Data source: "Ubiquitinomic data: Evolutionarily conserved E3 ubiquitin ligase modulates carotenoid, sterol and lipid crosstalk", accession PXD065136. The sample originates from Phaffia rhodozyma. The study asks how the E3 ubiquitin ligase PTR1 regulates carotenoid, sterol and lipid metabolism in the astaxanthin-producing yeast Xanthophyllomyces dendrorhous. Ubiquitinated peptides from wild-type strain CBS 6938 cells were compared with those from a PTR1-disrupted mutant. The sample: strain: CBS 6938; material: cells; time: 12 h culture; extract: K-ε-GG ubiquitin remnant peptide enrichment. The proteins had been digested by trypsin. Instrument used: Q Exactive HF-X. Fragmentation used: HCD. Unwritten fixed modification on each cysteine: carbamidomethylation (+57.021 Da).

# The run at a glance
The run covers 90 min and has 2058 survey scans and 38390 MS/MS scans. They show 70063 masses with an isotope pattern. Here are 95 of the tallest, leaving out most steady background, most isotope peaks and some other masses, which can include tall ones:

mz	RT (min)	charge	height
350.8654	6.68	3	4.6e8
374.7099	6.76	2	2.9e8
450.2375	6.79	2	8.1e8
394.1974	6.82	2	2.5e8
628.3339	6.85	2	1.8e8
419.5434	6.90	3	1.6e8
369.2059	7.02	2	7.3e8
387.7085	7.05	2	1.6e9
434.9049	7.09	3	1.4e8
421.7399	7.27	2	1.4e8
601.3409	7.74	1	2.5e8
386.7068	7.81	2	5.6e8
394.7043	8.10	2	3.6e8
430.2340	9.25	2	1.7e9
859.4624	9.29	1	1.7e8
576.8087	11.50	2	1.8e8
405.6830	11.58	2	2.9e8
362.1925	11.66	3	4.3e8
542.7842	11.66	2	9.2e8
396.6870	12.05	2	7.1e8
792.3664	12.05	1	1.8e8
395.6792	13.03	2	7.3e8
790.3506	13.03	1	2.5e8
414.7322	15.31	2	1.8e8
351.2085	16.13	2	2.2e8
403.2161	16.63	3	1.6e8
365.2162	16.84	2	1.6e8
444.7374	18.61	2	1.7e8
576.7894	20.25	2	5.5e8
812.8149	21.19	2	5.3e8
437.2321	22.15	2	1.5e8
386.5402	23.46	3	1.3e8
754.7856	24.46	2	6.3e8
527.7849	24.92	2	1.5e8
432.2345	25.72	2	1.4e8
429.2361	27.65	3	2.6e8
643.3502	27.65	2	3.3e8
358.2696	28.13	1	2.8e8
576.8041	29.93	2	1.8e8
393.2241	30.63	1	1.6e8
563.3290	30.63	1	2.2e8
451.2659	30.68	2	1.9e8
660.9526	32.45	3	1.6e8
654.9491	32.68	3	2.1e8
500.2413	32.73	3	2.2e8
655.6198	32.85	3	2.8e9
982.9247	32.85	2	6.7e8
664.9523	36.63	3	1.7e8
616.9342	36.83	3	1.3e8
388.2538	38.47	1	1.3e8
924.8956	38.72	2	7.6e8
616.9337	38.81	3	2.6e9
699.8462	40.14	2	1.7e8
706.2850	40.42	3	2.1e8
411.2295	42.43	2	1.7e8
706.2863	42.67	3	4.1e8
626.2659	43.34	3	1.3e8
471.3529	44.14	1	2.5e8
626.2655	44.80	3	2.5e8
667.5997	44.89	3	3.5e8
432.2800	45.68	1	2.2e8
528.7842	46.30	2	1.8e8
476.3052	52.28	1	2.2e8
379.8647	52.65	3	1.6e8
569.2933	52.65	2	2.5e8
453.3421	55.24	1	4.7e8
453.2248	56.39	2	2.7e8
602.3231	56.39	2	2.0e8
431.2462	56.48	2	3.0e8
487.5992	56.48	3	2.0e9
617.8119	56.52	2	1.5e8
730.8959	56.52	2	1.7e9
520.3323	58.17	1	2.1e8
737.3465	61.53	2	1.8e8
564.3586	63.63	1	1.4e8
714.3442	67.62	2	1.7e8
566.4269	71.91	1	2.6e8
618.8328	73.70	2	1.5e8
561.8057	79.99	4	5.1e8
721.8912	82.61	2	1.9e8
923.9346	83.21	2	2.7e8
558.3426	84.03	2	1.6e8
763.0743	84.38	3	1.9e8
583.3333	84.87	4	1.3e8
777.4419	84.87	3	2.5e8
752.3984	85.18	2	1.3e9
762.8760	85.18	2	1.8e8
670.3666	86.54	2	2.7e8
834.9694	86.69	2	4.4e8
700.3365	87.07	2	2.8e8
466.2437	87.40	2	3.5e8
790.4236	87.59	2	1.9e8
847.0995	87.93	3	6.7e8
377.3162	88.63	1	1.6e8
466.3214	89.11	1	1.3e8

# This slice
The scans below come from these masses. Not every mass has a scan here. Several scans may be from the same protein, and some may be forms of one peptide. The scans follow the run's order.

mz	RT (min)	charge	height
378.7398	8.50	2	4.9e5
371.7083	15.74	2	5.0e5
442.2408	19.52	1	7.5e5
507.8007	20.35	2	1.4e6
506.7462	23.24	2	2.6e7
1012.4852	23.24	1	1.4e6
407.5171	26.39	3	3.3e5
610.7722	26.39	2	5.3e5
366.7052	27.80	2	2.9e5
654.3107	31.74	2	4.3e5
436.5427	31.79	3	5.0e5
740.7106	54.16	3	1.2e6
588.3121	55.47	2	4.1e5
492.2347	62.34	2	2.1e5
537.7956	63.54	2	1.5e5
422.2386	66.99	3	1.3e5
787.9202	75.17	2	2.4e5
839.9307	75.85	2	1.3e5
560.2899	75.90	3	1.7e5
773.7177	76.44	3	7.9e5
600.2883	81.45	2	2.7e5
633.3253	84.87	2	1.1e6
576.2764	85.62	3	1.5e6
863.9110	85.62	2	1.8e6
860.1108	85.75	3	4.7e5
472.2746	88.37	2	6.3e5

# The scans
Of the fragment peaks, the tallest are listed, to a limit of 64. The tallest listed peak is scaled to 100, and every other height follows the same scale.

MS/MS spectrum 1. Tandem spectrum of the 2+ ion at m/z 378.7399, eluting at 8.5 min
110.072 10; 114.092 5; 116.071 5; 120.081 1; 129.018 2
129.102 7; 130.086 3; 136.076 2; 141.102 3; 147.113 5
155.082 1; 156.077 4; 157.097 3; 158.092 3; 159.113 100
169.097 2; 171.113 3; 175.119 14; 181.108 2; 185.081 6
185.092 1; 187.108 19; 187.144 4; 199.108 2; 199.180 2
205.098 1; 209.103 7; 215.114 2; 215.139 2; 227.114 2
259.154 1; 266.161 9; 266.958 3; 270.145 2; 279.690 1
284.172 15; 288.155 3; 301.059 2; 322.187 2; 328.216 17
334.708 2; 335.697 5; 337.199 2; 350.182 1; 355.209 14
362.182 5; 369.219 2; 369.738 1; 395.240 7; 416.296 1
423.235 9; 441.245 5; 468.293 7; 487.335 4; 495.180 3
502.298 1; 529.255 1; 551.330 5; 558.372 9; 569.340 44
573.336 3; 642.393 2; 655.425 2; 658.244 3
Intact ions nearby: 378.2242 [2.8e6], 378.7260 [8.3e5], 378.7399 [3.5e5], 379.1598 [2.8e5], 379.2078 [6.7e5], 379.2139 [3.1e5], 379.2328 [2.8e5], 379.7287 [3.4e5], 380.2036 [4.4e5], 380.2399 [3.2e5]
Peak assignments:
175.119	y1
416.296	y3
487.335	y4
558.372	y5
279.690	y5²⁺
655.425	y6
328.216	y6²⁺
199.108	b2
270.145	b3
158.092	y1-NH3
171.113	a2
369.738	prec-H2O²⁺
Shortlist:
1. TPAALKR	90%
Source protein: Nuclear protein export factor (A0A0F7SMZ2, Phaffia rhodozyma)

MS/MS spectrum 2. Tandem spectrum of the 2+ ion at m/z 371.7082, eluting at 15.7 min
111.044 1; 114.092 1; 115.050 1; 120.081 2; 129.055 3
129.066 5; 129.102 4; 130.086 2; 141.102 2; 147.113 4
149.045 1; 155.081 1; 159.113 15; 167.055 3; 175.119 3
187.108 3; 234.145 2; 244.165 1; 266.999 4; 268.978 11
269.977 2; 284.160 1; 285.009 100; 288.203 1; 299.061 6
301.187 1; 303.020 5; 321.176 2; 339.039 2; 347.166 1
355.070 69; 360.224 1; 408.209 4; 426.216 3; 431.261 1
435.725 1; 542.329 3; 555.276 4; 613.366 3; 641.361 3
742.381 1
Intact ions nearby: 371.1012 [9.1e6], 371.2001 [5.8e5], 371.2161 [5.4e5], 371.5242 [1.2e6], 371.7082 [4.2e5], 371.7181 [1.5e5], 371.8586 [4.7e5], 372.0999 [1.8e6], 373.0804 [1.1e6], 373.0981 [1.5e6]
Peak assignments: no ion series assigned
Shortlist: unidentified

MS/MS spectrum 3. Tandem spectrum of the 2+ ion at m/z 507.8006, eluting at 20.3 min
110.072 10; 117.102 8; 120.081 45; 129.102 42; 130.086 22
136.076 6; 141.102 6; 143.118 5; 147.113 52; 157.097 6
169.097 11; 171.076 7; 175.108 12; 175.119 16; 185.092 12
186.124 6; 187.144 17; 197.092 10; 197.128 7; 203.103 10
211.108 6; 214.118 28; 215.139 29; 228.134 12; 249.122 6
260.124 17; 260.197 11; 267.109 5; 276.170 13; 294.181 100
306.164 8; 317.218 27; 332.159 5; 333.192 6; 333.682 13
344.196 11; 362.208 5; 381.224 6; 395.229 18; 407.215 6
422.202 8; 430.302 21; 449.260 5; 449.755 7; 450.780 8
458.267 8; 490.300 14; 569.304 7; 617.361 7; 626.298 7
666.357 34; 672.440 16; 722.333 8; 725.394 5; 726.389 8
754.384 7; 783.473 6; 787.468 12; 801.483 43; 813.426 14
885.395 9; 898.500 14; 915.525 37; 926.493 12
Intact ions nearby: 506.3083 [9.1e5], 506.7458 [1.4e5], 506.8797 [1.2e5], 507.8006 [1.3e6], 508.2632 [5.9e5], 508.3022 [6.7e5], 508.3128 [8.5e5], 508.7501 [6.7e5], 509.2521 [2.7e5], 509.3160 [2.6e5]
Peak assignments:
147.113	y1
260.197	y2
317.218	y3
430.302	y4
672.440	y5
801.483	y6
915.525	y7
458.267	y7²⁺
214.118	b2
129.102	y1-H2O
130.086	y1-NH3
783.473	y6-H2O
898.500	y7-NH3
449.260	y7-H2O²⁺
449.755	y7-NH3²⁺
197.092	b2-NH3
186.124	a2
Shortlist:
1. VNEK[GG]IGIK	99%
Source protein: 26s proteasome subunit p45 (A0A0F7SPT5, Phaffia rhodozyma)

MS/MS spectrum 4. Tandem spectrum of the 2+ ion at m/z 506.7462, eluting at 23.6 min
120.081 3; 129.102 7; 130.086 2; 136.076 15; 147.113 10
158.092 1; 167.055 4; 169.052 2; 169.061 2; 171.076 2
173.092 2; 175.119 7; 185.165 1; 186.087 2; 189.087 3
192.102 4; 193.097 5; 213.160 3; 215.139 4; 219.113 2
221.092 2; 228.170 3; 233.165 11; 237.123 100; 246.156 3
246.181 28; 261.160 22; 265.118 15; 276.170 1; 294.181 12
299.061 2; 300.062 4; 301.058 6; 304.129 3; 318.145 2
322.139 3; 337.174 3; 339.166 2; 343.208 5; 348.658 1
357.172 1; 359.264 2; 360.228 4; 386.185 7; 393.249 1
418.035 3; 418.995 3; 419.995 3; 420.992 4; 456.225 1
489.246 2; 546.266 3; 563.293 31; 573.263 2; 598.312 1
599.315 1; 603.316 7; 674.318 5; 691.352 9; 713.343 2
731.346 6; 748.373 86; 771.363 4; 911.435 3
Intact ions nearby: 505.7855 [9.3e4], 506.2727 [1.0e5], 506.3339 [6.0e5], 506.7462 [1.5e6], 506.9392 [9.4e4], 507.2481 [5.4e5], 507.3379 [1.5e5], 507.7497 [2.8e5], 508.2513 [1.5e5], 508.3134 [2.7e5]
Peak assignments:
175.119	y1
246.156	y2
563.293	y5
691.352	y6
748.373	y7
911.435	y8
456.225	y8²⁺
265.118	b2
322.139	b3
158.092	y1-NH3
489.246	y4-NH3
546.266	y5-NH3
731.346	y7-NH3
304.129	b3-H2O
237.123	a2
186.087	GQ internal
193.097	YG-CO internal
221.092	YG internal
318.145	GPY internal
136.076	Imm-Y
Shortlist:
1. TYGQGPYAR	99%
Source protein: 26s proteasome subunit p45 (A0A0F7SPT5, Phaffia rhodozyma)

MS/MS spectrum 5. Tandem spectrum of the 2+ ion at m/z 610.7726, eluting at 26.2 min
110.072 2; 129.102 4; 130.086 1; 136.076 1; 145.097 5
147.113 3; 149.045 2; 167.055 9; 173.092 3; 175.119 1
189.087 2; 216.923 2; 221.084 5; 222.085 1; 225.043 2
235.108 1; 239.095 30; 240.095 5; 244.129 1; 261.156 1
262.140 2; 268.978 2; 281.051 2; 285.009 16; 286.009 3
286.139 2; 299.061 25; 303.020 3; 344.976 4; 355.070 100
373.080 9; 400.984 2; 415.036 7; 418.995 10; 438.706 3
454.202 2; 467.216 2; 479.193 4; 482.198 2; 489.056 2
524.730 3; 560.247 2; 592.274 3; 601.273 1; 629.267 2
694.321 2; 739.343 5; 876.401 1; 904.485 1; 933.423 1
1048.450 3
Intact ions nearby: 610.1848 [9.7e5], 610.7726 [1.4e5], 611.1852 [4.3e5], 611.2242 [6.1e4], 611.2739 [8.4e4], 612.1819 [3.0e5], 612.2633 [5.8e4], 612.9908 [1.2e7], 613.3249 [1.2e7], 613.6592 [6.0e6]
Peak assignments:
147.113	y1
262.140	y2
479.193	y4
592.274	y5
739.343	y6
876.401	y7
438.706	y7²⁺
933.423	y8
467.216	y8²⁺
1048.450	y9
524.730	y9²⁺
560.247	y10²⁺
173.092	b2
482.198	b5
629.267	b6
129.102	y1-H2O
130.086	y1-NH3
244.129	y2-H2O
145.097	a2
454.202	a5
601.273	a6
110.072	Imm-H
Shortlist:
1. TADGHFLGCDK	99%
Source protein: Predicted actin-bundling protein (A0A0F7SHB3, Phaffia rhodozyma)

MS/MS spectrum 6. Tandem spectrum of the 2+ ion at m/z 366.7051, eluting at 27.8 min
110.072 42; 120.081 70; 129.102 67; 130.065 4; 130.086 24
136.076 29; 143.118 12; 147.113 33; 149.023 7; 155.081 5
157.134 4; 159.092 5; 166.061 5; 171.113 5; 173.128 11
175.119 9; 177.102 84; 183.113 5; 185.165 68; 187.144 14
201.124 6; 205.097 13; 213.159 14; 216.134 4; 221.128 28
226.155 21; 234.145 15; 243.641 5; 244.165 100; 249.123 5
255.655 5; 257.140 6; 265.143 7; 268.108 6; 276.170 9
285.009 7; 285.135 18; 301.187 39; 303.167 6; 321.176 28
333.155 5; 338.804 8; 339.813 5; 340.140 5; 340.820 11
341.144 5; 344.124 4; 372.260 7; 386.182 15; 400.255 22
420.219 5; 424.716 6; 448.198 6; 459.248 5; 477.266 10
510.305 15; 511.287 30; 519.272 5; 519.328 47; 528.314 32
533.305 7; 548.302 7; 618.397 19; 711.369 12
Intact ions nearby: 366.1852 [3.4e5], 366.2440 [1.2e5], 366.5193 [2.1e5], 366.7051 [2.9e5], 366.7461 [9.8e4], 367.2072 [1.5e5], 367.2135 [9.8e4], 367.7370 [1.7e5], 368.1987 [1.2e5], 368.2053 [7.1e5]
Peak assignments:
147.113	y1
244.165	y2
301.187	y3
400.255	y4
528.314	y5
205.097	b2
333.155	b3
129.102	y1-H2O
130.086	y1-NH3
226.155	y2-H2O
511.287	y5-NH3
177.102	a2
120.081	Imm-F
Shortlist:
1. GFQVGPK	90%
Source protein: rRNA processing (A0A0F7SW53, Phaffia rhodozyma)

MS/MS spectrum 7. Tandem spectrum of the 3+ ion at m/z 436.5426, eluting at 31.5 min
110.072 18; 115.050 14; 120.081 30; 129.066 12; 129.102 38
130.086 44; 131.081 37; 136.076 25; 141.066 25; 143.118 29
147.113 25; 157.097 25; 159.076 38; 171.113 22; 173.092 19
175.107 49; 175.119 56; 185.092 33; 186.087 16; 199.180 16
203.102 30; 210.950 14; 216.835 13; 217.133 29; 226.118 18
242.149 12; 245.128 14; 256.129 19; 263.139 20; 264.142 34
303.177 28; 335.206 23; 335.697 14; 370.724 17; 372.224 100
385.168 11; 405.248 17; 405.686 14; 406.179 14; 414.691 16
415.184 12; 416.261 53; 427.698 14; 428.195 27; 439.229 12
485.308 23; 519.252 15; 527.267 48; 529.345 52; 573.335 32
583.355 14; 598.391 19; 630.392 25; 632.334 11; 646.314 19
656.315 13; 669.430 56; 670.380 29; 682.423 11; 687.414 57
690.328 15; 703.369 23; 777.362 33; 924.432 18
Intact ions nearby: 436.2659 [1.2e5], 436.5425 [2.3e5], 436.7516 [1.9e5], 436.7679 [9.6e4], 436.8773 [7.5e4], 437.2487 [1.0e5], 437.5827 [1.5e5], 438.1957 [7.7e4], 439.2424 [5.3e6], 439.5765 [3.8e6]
Peak assignments:
175.119	y1
527.267	y5
690.328	y6
777.362	y7
924.432	y8
159.076	b2
141.066	b2-H2O
131.081	a2
110.072	Imm-H
120.081	Imm-F
136.076	Imm-Y
Shortlist:
1. SAQPFSYGSAHR	99%
Source protein: WW domain (A0A0F7SG57, Phaffia rhodozyma)
Probable co-eluting peptide: TTALLPQK (2+, m/z 436.27): y1 147.113, b2 203.102, y3 372.224, y4 485.308, y5 598.391, y6 669.430

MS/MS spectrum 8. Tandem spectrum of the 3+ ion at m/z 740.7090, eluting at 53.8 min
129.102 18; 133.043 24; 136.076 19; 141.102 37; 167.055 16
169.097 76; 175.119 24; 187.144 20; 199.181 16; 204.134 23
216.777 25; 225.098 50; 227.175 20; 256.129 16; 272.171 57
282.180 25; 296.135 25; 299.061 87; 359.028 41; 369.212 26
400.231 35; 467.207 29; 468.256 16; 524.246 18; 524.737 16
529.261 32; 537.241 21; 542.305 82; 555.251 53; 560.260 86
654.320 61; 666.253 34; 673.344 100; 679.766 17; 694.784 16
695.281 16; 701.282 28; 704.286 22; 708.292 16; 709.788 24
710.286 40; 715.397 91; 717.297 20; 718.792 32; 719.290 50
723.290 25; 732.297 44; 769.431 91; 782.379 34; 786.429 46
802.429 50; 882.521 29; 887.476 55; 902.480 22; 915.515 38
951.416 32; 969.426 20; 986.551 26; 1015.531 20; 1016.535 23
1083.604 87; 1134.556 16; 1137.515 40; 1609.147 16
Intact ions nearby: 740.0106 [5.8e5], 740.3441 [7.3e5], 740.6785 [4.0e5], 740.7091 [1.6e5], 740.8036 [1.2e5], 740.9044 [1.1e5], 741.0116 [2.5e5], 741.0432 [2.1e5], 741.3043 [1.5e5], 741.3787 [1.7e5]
Peak assignments:
204.134	y2
715.397	y7
802.429	y8
915.515	y9
986.551	y10
1083.604	y11
542.305	y11²⁺
524.246	b5
969.426	b10
1137.515	b12
129.102	y1-H2O
951.416	b10-H2O
524.737	b11-H2O²⁺
560.260	b12-H2O²⁺
256.129	SPA internal
282.180	PAL internal
369.212	PALS internal
Shortlist:
1. TPHSTPSSSSPAPALSPATIEGK	90%
Source protein: Thioredoxin-like fold (A0A0F7STX0, Phaffia rhodozyma)

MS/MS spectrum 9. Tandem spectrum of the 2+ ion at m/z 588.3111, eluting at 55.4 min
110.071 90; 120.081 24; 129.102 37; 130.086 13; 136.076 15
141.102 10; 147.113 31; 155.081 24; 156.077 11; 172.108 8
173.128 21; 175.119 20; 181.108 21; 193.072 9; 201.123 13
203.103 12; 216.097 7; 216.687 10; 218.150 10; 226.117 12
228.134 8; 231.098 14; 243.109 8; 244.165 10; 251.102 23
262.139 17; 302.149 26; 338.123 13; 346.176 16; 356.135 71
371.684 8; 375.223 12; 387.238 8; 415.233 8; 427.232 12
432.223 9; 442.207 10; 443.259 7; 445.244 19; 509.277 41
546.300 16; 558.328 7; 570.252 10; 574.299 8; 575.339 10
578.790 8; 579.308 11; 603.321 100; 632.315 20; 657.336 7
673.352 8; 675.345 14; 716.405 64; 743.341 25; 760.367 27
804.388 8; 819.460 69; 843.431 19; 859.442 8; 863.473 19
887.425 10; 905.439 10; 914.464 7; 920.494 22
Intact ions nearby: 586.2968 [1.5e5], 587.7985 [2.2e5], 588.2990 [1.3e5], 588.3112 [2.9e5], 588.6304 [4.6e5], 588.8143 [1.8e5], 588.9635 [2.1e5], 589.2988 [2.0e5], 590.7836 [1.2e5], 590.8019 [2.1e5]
Peak assignments:
175.119	y1
546.300	y6
603.321	y7
716.405	y8
863.473	y9
920.494	y10
509.277	y11²⁺
415.233	y4-NH3
442.207	b5-H2O
228.134	a3
579.308	prec-H2O²⁺
216.097	GAS internal
243.109	GGGA internal
302.149	PGF internal
120.081	Imm-F
Shortlist:
1. TGPGFLGGGASVR	99%
Source protein: Uncharacterized protein (A0A0F7STD3, Phaffia rhodozyma)

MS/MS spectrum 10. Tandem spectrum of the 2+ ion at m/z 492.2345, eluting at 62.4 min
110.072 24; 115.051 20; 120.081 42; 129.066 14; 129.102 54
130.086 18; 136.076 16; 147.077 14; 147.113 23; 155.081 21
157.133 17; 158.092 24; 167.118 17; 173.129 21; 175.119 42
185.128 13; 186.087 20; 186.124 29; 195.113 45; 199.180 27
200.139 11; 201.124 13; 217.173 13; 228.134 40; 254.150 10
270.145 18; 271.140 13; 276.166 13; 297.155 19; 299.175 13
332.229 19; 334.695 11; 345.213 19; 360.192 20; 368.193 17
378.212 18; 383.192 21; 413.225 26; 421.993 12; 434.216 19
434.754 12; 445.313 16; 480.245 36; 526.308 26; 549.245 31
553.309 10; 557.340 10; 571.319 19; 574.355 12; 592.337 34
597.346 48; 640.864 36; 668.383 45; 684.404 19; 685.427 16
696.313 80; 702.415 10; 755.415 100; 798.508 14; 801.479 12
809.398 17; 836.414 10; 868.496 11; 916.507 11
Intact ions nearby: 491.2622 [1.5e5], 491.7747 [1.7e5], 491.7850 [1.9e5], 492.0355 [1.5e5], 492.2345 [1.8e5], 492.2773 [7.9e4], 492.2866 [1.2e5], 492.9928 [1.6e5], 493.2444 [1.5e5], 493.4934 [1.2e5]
Peak assignments:
175.119	y1
434.216	y3
549.245	y4
696.313	y5
809.398	y6
158.092	y1-NH3
270.145	b3-H2O
147.077	a2
120.081	Imm-F
Shortlist:
1. SSIFDQMR	90%
Source protein: histone deacetylase (A0A0F7SUD3, Phaffia rhodozyma)

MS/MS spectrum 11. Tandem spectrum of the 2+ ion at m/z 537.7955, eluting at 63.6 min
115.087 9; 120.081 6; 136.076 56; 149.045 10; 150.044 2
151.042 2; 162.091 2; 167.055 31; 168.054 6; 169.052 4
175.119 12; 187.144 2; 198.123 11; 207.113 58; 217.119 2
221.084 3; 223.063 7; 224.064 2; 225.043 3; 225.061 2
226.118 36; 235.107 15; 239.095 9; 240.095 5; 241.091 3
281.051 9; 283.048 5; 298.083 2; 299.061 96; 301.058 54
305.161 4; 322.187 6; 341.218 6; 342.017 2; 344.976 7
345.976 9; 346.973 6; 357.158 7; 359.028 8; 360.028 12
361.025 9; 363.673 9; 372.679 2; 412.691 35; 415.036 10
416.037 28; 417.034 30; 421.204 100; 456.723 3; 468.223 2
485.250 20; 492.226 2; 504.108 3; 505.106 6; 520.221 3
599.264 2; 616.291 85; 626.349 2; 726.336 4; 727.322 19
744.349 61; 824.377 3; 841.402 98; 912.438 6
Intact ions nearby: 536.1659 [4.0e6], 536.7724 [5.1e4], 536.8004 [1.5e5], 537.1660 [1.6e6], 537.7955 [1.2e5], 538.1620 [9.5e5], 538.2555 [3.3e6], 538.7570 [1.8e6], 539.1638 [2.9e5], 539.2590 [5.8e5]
Peak assignments: no ion series assigned
Shortlist: no confident match
Several fragments fit a peptide of similar m/z: YAPQMYFR (2+, m/z 538.25): y1 175.119, b2 235.107, y2 322.187, y3 485.250, y4 616.291, y5 744.349, y6 841.402, y7 912.438

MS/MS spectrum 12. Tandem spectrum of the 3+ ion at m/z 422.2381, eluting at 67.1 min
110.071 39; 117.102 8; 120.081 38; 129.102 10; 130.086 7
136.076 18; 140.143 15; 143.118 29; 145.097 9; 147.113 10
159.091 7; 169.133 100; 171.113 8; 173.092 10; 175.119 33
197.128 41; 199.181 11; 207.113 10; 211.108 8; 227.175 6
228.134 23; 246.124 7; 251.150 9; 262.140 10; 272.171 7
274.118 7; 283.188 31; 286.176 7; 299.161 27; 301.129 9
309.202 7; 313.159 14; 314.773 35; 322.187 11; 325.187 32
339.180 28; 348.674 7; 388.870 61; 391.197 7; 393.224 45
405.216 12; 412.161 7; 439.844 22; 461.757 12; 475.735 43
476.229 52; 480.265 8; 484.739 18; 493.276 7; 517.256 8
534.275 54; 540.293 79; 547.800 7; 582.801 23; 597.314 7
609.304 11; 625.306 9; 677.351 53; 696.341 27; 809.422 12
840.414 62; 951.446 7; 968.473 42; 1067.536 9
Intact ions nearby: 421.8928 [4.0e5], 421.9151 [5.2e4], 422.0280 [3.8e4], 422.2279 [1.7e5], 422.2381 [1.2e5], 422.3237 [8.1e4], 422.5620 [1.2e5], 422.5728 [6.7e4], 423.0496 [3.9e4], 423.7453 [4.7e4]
Peak assignments:
175.119	y1
272.171	y2
480.265	y4
609.304	y5
696.341	y6
348.674	y6²⁺
809.422	y7
405.216	y7²⁺
547.800	y10²⁺
171.113	b2
461.757	b9²⁺
325.187	b4-H2O
143.118	a2
110.071	Imm-H
Shortlist:
1. GLTALISEHAPR	99%
Source protein: Flap endonuclease 1 (A0A0F7SHS4, Phaffia rhodozyma)
Probable co-eluting peptide: VPVQYHFAFR (3+, m/z 421.89): b2 197.128, y2 322.187, y3 393.224, y4 540.293, y5 677.351, y6 840.414, y7 968.473, y8 1067.536

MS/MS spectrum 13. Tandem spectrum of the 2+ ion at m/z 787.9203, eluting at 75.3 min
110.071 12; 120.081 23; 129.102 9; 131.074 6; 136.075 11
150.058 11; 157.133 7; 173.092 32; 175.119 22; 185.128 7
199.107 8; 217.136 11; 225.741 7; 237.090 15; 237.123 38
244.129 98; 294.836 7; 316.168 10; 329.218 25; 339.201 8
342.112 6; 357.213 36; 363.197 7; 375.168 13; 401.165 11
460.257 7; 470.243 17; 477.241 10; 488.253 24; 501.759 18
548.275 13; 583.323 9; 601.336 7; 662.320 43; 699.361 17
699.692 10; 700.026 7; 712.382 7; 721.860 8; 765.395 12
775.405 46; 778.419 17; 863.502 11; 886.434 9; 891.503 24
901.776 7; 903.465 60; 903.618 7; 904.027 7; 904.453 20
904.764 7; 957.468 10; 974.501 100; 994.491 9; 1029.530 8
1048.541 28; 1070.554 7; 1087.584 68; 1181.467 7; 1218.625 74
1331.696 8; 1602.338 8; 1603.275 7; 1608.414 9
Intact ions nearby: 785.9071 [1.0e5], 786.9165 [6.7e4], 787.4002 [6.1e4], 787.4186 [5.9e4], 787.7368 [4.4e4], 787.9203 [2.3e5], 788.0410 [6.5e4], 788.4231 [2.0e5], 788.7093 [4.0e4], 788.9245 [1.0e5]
Peak assignments:
175.119	y1
363.197	y3
477.241	y4
548.275	y5
662.320	y6
775.405	y7
903.465	y8
974.501	y9
1087.584	y10
1218.625	y11
1331.696	y12
173.092	b2
244.129	b3
357.213	b4
488.253	b5
601.336	b6
886.434	y8-NH3
957.468	y9-NH3
1070.554	y10-NH3
339.201	b4-H2O
470.243	b5-H2O
583.323	b6-H2O
329.218	a4
460.257	a5
157.133	AI-CO internal
185.128	AI internal
316.168	AIM internal
Shortlist:
1. TAAIMLAQLNANSTR	99%
Source protein: 1-phosphatidylinositol 4-kinase (A0A0F7SMK8, Phaffia rhodozyma)

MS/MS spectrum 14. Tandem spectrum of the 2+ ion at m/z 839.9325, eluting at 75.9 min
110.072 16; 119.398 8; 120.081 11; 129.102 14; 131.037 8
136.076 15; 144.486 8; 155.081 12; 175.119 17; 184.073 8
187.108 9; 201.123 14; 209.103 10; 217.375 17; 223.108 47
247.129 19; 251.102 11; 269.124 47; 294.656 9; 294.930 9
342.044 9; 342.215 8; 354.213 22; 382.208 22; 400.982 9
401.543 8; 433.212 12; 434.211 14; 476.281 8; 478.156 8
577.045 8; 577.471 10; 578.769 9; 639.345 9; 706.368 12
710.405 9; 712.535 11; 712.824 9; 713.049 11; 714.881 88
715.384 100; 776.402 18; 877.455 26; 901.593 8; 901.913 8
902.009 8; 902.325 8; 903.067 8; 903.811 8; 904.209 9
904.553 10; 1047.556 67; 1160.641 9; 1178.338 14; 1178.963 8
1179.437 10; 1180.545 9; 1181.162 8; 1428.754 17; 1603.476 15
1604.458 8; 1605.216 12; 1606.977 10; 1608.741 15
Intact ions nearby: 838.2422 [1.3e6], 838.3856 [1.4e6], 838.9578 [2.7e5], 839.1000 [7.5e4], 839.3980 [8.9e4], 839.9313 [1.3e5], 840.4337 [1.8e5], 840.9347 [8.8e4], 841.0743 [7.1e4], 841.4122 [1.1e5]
Peak assignments:
175.119	y1
476.281	y4
639.345	y5
776.402	y6
877.455	y7
1047.556	y9
1160.641	y10
1428.754	y13
714.881	y13²⁺
251.102	b2
706.368	y13-NH3²⁺
223.108	a2
269.124	PGN internal
382.208	PGNI internal
110.072	Imm-H
136.076	Imm-Y
715.384	y13²⁺ M+1
Shortlist:
1. SYPGNIGITHYLTSR	99%
Source protein: 1-phosphatidylinositol 4-kinase (A0A0F7SMK8, Phaffia rhodozyma)

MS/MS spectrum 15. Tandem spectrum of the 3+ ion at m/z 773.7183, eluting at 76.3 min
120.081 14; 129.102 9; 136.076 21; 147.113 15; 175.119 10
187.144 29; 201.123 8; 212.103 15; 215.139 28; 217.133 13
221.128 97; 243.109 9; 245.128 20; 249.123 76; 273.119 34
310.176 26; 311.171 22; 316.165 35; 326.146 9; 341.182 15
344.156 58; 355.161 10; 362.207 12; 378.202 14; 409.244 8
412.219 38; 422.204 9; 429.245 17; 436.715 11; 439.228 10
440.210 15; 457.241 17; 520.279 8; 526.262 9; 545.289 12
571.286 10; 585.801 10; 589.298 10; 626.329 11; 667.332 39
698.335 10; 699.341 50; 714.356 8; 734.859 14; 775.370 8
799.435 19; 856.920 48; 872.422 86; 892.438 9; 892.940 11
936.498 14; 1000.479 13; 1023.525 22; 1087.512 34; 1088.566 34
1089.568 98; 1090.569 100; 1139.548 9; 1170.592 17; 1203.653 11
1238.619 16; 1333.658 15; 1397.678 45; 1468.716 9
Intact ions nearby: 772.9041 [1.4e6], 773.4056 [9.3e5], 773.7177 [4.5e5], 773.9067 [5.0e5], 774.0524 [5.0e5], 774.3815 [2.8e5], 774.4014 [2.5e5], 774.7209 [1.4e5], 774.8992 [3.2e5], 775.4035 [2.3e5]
Peak assignments:
175.119	y1
775.370	y7
872.422	y8
436.715	y8²⁺
1000.479	y9
1087.512	y10
1397.678	y13
699.341	y13²⁺
1468.716	y14
734.859	y14²⁺
856.920	y16²⁺
892.438	y17²⁺
249.123	b2
362.207	b3
589.298	b6-H2O
221.128	a2
311.171	PNV internal
316.165	APF internal
326.146	TSH internal
412.219	VSQP internal
526.262	PNVSQ internal
626.329	PFAPNV internal
120.081	Imm-F
892.940	y17²⁺ M+1
Shortlist:
1. TFLSSAPFAPNVSQPTSSTSHR	99%
Source protein: Nuclear protein export factor (A0A0F7SMZ2, Phaffia rhodozyma)
Probable co-eluting peptide: TGNALPQETIEIMK (2+, m/z 772.90): y1 147.113, b3 273.119, b4 344.156, b5 457.241, y4 520.279, y9 1088.566

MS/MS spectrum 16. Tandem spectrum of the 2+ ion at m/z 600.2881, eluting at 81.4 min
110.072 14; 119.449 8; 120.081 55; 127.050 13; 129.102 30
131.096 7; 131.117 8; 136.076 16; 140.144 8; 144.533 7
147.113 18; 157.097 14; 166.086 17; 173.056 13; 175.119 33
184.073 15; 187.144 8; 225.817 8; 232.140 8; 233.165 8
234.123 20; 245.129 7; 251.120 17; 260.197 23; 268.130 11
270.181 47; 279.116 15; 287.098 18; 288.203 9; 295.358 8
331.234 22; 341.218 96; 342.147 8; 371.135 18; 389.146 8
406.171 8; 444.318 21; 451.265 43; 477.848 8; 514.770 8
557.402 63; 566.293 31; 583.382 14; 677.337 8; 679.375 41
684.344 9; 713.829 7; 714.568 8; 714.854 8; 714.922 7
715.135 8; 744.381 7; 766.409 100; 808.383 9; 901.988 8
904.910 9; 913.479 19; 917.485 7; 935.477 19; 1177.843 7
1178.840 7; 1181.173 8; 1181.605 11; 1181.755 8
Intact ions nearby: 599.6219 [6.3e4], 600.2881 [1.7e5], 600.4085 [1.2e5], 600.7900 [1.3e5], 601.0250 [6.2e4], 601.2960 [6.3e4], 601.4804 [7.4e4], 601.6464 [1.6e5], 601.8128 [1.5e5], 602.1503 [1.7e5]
Peak assignments:
175.119	y1
288.203	y2
451.265	y3
566.293	y4
679.375	y5
766.409	y6
913.479	y7
173.056	b2
287.098	b3
120.081	Imm-F
136.076	Imm-Y
Shortlist:
1. GDNFSLDYLR	99%
Source protein: Thioredoxin-like fold (A0A0F7STX0, Phaffia rhodozyma)

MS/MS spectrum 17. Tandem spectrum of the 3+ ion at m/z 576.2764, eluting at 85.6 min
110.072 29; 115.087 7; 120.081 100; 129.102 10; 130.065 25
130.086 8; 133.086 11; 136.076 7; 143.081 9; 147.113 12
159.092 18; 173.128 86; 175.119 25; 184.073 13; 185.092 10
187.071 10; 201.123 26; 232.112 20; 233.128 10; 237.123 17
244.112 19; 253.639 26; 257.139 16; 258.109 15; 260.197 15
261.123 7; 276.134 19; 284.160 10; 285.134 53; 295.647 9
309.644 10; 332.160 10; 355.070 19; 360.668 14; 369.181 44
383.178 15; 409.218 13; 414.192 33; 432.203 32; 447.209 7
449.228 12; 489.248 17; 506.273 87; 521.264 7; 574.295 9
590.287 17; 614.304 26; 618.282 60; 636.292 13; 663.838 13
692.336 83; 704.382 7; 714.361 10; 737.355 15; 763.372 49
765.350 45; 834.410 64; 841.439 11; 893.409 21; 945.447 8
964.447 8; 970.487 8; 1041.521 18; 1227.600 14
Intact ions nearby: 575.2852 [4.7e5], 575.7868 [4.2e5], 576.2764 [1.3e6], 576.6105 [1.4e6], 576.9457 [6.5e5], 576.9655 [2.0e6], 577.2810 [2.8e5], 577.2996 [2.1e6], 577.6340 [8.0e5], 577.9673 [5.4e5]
Peak assignments:
175.119	y1
409.218	y3
506.273	y4
253.639	y4²⁺
692.336	y6
763.372	y7
834.410	y8
285.134	b2
432.203	b3
618.282	b4
309.644	b4²⁺
765.350	b5
383.178	b5²⁺
893.409	b6
447.209	b6²⁺
964.447	b7
489.248	y4-NH3
945.447	y9-NH3
414.192	b3-H2O
257.139	a2
590.287	a4
737.355	a5
115.087	AA-CO internal
143.081	AA internal
187.071	AD internal
233.128	PY-CO internal
258.109	AAD internal
261.123	PY internal
276.134	FQ internal
332.160	APY internal
110.072	Imm-H
120.081	Imm-F
136.076	Imm-Y
159.092	Imm-W
Shortlist:
1. HFFWFQAADAPYAR	99%
Source protein: Nuclear protein export factor (A0A0F7SMZ2, Phaffia rhodozyma)
Probable co-eluting peptide: SLTTVWAEHLSDELK (3+, m/z 576.97): y1 147.113, b2 201.123, y2 260.197, y6 704.382, y7 841.439, y8 970.487, y9 1041.521, y10 1227.600

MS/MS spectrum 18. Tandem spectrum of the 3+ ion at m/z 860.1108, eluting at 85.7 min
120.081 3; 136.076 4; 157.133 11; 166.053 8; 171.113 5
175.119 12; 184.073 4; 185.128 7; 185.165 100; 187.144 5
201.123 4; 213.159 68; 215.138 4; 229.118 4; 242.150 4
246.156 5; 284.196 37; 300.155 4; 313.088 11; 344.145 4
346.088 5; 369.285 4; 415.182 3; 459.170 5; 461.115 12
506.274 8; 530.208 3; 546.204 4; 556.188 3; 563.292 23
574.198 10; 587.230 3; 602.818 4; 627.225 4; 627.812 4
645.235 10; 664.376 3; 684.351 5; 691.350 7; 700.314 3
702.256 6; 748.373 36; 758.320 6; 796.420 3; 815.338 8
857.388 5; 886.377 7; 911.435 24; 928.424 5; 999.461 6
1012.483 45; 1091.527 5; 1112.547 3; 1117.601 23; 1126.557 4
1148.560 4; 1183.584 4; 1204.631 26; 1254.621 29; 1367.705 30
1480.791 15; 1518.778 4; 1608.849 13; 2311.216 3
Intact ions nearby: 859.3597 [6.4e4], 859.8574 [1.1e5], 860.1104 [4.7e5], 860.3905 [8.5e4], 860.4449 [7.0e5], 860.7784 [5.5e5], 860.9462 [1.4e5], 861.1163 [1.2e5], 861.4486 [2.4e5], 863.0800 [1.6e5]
Against scan 4, the neutral mass is about 1565.83 Da heavier. Shared peaks include scan 4's y1, y2, y5, y6, y7 and y8.
Peak assignments:
175.119	y1
246.156	y2
506.274	y4
563.292	y5
691.350	y6
748.373	y7
911.435	y8
1012.483	y9
1254.621	y10
627.812	y10²⁺
1367.705	y11
684.351	y11²⁺
1480.791	y12
1608.849	y13
1091.527	y18²⁺
1183.584	y20²⁺
213.159	b2
284.196	b3
857.388	b8
796.420	y13-NH3²⁺
185.165	a2
157.133	AL-CO internal
171.113	VA internal
185.128	AL internal
201.123	LD-CO internal
229.118	LD internal
242.150	IQ internal
300.155	ALD internal
344.145	LDD internal
346.088	DDD internal
415.182	ALDD internal
459.170	LDDD internal
461.115	DDDD internal
136.076	Imm-Y
Shortlist:
1. IVALDDDDIQILK[GG]TYGQGPYAR	99%
Source protein: 26s proteasome subunit p45 (A0A0F7SPT5, Phaffia rhodozyma)

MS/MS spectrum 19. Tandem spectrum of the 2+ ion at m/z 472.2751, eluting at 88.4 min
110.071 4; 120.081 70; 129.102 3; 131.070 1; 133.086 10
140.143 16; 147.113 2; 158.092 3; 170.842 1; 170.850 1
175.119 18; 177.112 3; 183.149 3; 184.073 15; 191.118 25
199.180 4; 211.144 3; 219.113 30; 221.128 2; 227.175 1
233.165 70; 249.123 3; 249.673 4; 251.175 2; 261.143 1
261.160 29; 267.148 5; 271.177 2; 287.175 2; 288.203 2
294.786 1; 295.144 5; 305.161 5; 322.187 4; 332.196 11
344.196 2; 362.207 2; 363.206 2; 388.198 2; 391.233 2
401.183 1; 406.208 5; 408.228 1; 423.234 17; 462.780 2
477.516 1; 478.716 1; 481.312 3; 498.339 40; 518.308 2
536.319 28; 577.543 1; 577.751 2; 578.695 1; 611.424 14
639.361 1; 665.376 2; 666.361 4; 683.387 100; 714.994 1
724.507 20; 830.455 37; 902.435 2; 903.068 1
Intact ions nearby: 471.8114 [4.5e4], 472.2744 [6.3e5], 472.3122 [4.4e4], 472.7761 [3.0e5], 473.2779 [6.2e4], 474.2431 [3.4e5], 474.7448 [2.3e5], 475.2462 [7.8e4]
Peak assignments:
175.119	y1
322.187	y2
423.234	y3
536.319	y4
683.387	y5
830.455	y6
261.160	b2
408.228	b3
158.092	y1-NH3
305.161	y2-NH3
406.208	y3-NH3
518.308	y4-H2O
665.376	y5-H2O
666.361	y5-NH3
233.165	a2
221.128	TF-CO internal
249.123	TF internal
267.148	FF-CO internal
295.144	FF internal
344.196	FLT-H2O internal
362.207	FLT internal
120.081	Imm-F
Shortlist:
1. IFFLTFR	99%
Source protein: Ras1 guanine nucleotide exchange factor (A0A0F7SU46, Phaffia rhodozyma)

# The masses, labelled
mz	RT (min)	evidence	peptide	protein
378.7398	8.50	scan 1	TPAALKR	Nuclear protein export factor (A0A0F7SMZ2)
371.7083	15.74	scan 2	unknown	-
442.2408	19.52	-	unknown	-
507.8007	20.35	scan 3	VNEK[GG]IGIK	26s proteasome subunit p45 (A0A0F7SPT5)
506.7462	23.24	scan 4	TYGQGPYAR	26s proteasome subunit p45 (A0A0F7SPT5)
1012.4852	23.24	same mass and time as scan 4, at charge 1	TYGQGPYAR	26s proteasome subunit p45 (A0A0F7SPT5)
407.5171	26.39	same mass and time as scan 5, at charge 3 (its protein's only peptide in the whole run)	TADGHFLGCDK	Predicted actin-bundling protein (A0A0F7SHB3) (rests on one peptide)
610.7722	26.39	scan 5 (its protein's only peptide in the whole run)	TADGHFLGCDK	Predicted actin-bundling protein (A0A0F7SHB3) (rests on one peptide)
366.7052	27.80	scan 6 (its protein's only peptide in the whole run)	GFQVGPK	rRNA processing (A0A0F7SW53) (rests on one peptide)
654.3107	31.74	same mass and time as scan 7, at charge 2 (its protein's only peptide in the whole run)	SAQPFSYGSAHR	WW domain (A0A0F7SG57) (rests on one peptide)
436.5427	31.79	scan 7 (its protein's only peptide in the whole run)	SAQPFSYGSAHR	WW domain (A0A0F7SG57) (rests on one peptide)
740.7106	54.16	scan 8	TPHSTPSSSSPAPALSPATIEGK	Thioredoxin-like fold (A0A0F7STX0)
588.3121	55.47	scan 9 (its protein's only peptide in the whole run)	TGPGFLGGGASVR	Uncharacterized protein (A0A0F7STD3) (rests on one peptide)
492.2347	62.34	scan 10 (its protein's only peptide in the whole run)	SSIFDQMR	histone deacetylase (A0A0F7SUD3) (rests on one peptide)
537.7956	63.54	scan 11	unknown	-
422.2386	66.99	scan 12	GLTALISEHAPR	Flap endonuclease 1 (A0A0F7SHS4)
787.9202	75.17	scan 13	TAAIMLAQLNANSTR	1-phosphatidylinositol 4-kinase (A0A0F7SMK8)
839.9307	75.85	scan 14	SYPGNIGITHYLTSR	1-phosphatidylinositol 4-kinase (A0A0F7SMK8)
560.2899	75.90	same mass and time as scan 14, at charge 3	SYPGNIGITHYLTSR	1-phosphatidylinositol 4-kinase (A0A0F7SMK8)
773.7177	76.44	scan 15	TFLSSAPFAPNVSQPTSSTSHR	Nuclear protein export factor (A0A0F7SMZ2)
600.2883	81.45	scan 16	GDNFSLDYLR	Thioredoxin-like fold (A0A0F7STX0)
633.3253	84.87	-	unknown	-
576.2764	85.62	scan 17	HFFWFQAADAPYAR	Nuclear protein export factor (A0A0F7SMZ2)
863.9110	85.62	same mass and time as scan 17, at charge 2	HFFWFQAADAPYAR	Nuclear protein export factor (A0A0F7SMZ2)
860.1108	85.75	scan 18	IVALDDDDIQILK[GG]TYGQGPYAR	26s proteasome subunit p45 (A0A0F7SPT5)
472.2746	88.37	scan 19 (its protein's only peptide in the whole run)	IFFLTFR	Ras1 guanine nucleotide exchange factor (A0A0F7SU46) (rests on one peptide)

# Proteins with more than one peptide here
- Scans 1, 15 and 17: 3 peptides of Nuclear protein export factor (A0A0F7SMZ2, Phaffia rhodozyma). These scans cover residues 245-251, 756-777 and 1117-1130 of its 1328 residues.
- Scans 3, 4 and 18: 3 peptides of 26s proteasome subunit p45 (A0A0F7SPT5, Phaffia rhodozyma). These scans cover residues 22-43 and 59-66 of its 385 residues.
- Scans 8 and 16: 2 peptides of Thioredoxin-like fold (A0A0F7STX0, Phaffia rhodozyma). These scans cover residues 52-61 and 107-129 of its 368 residues.
- Scans 13 and 14: 2 peptides of 1-phosphatidylinositol 4-kinase (A0A0F7SMK8, Phaffia rhodozyma). These scans cover residues 26-40 and 791-805 of its 1267 residues.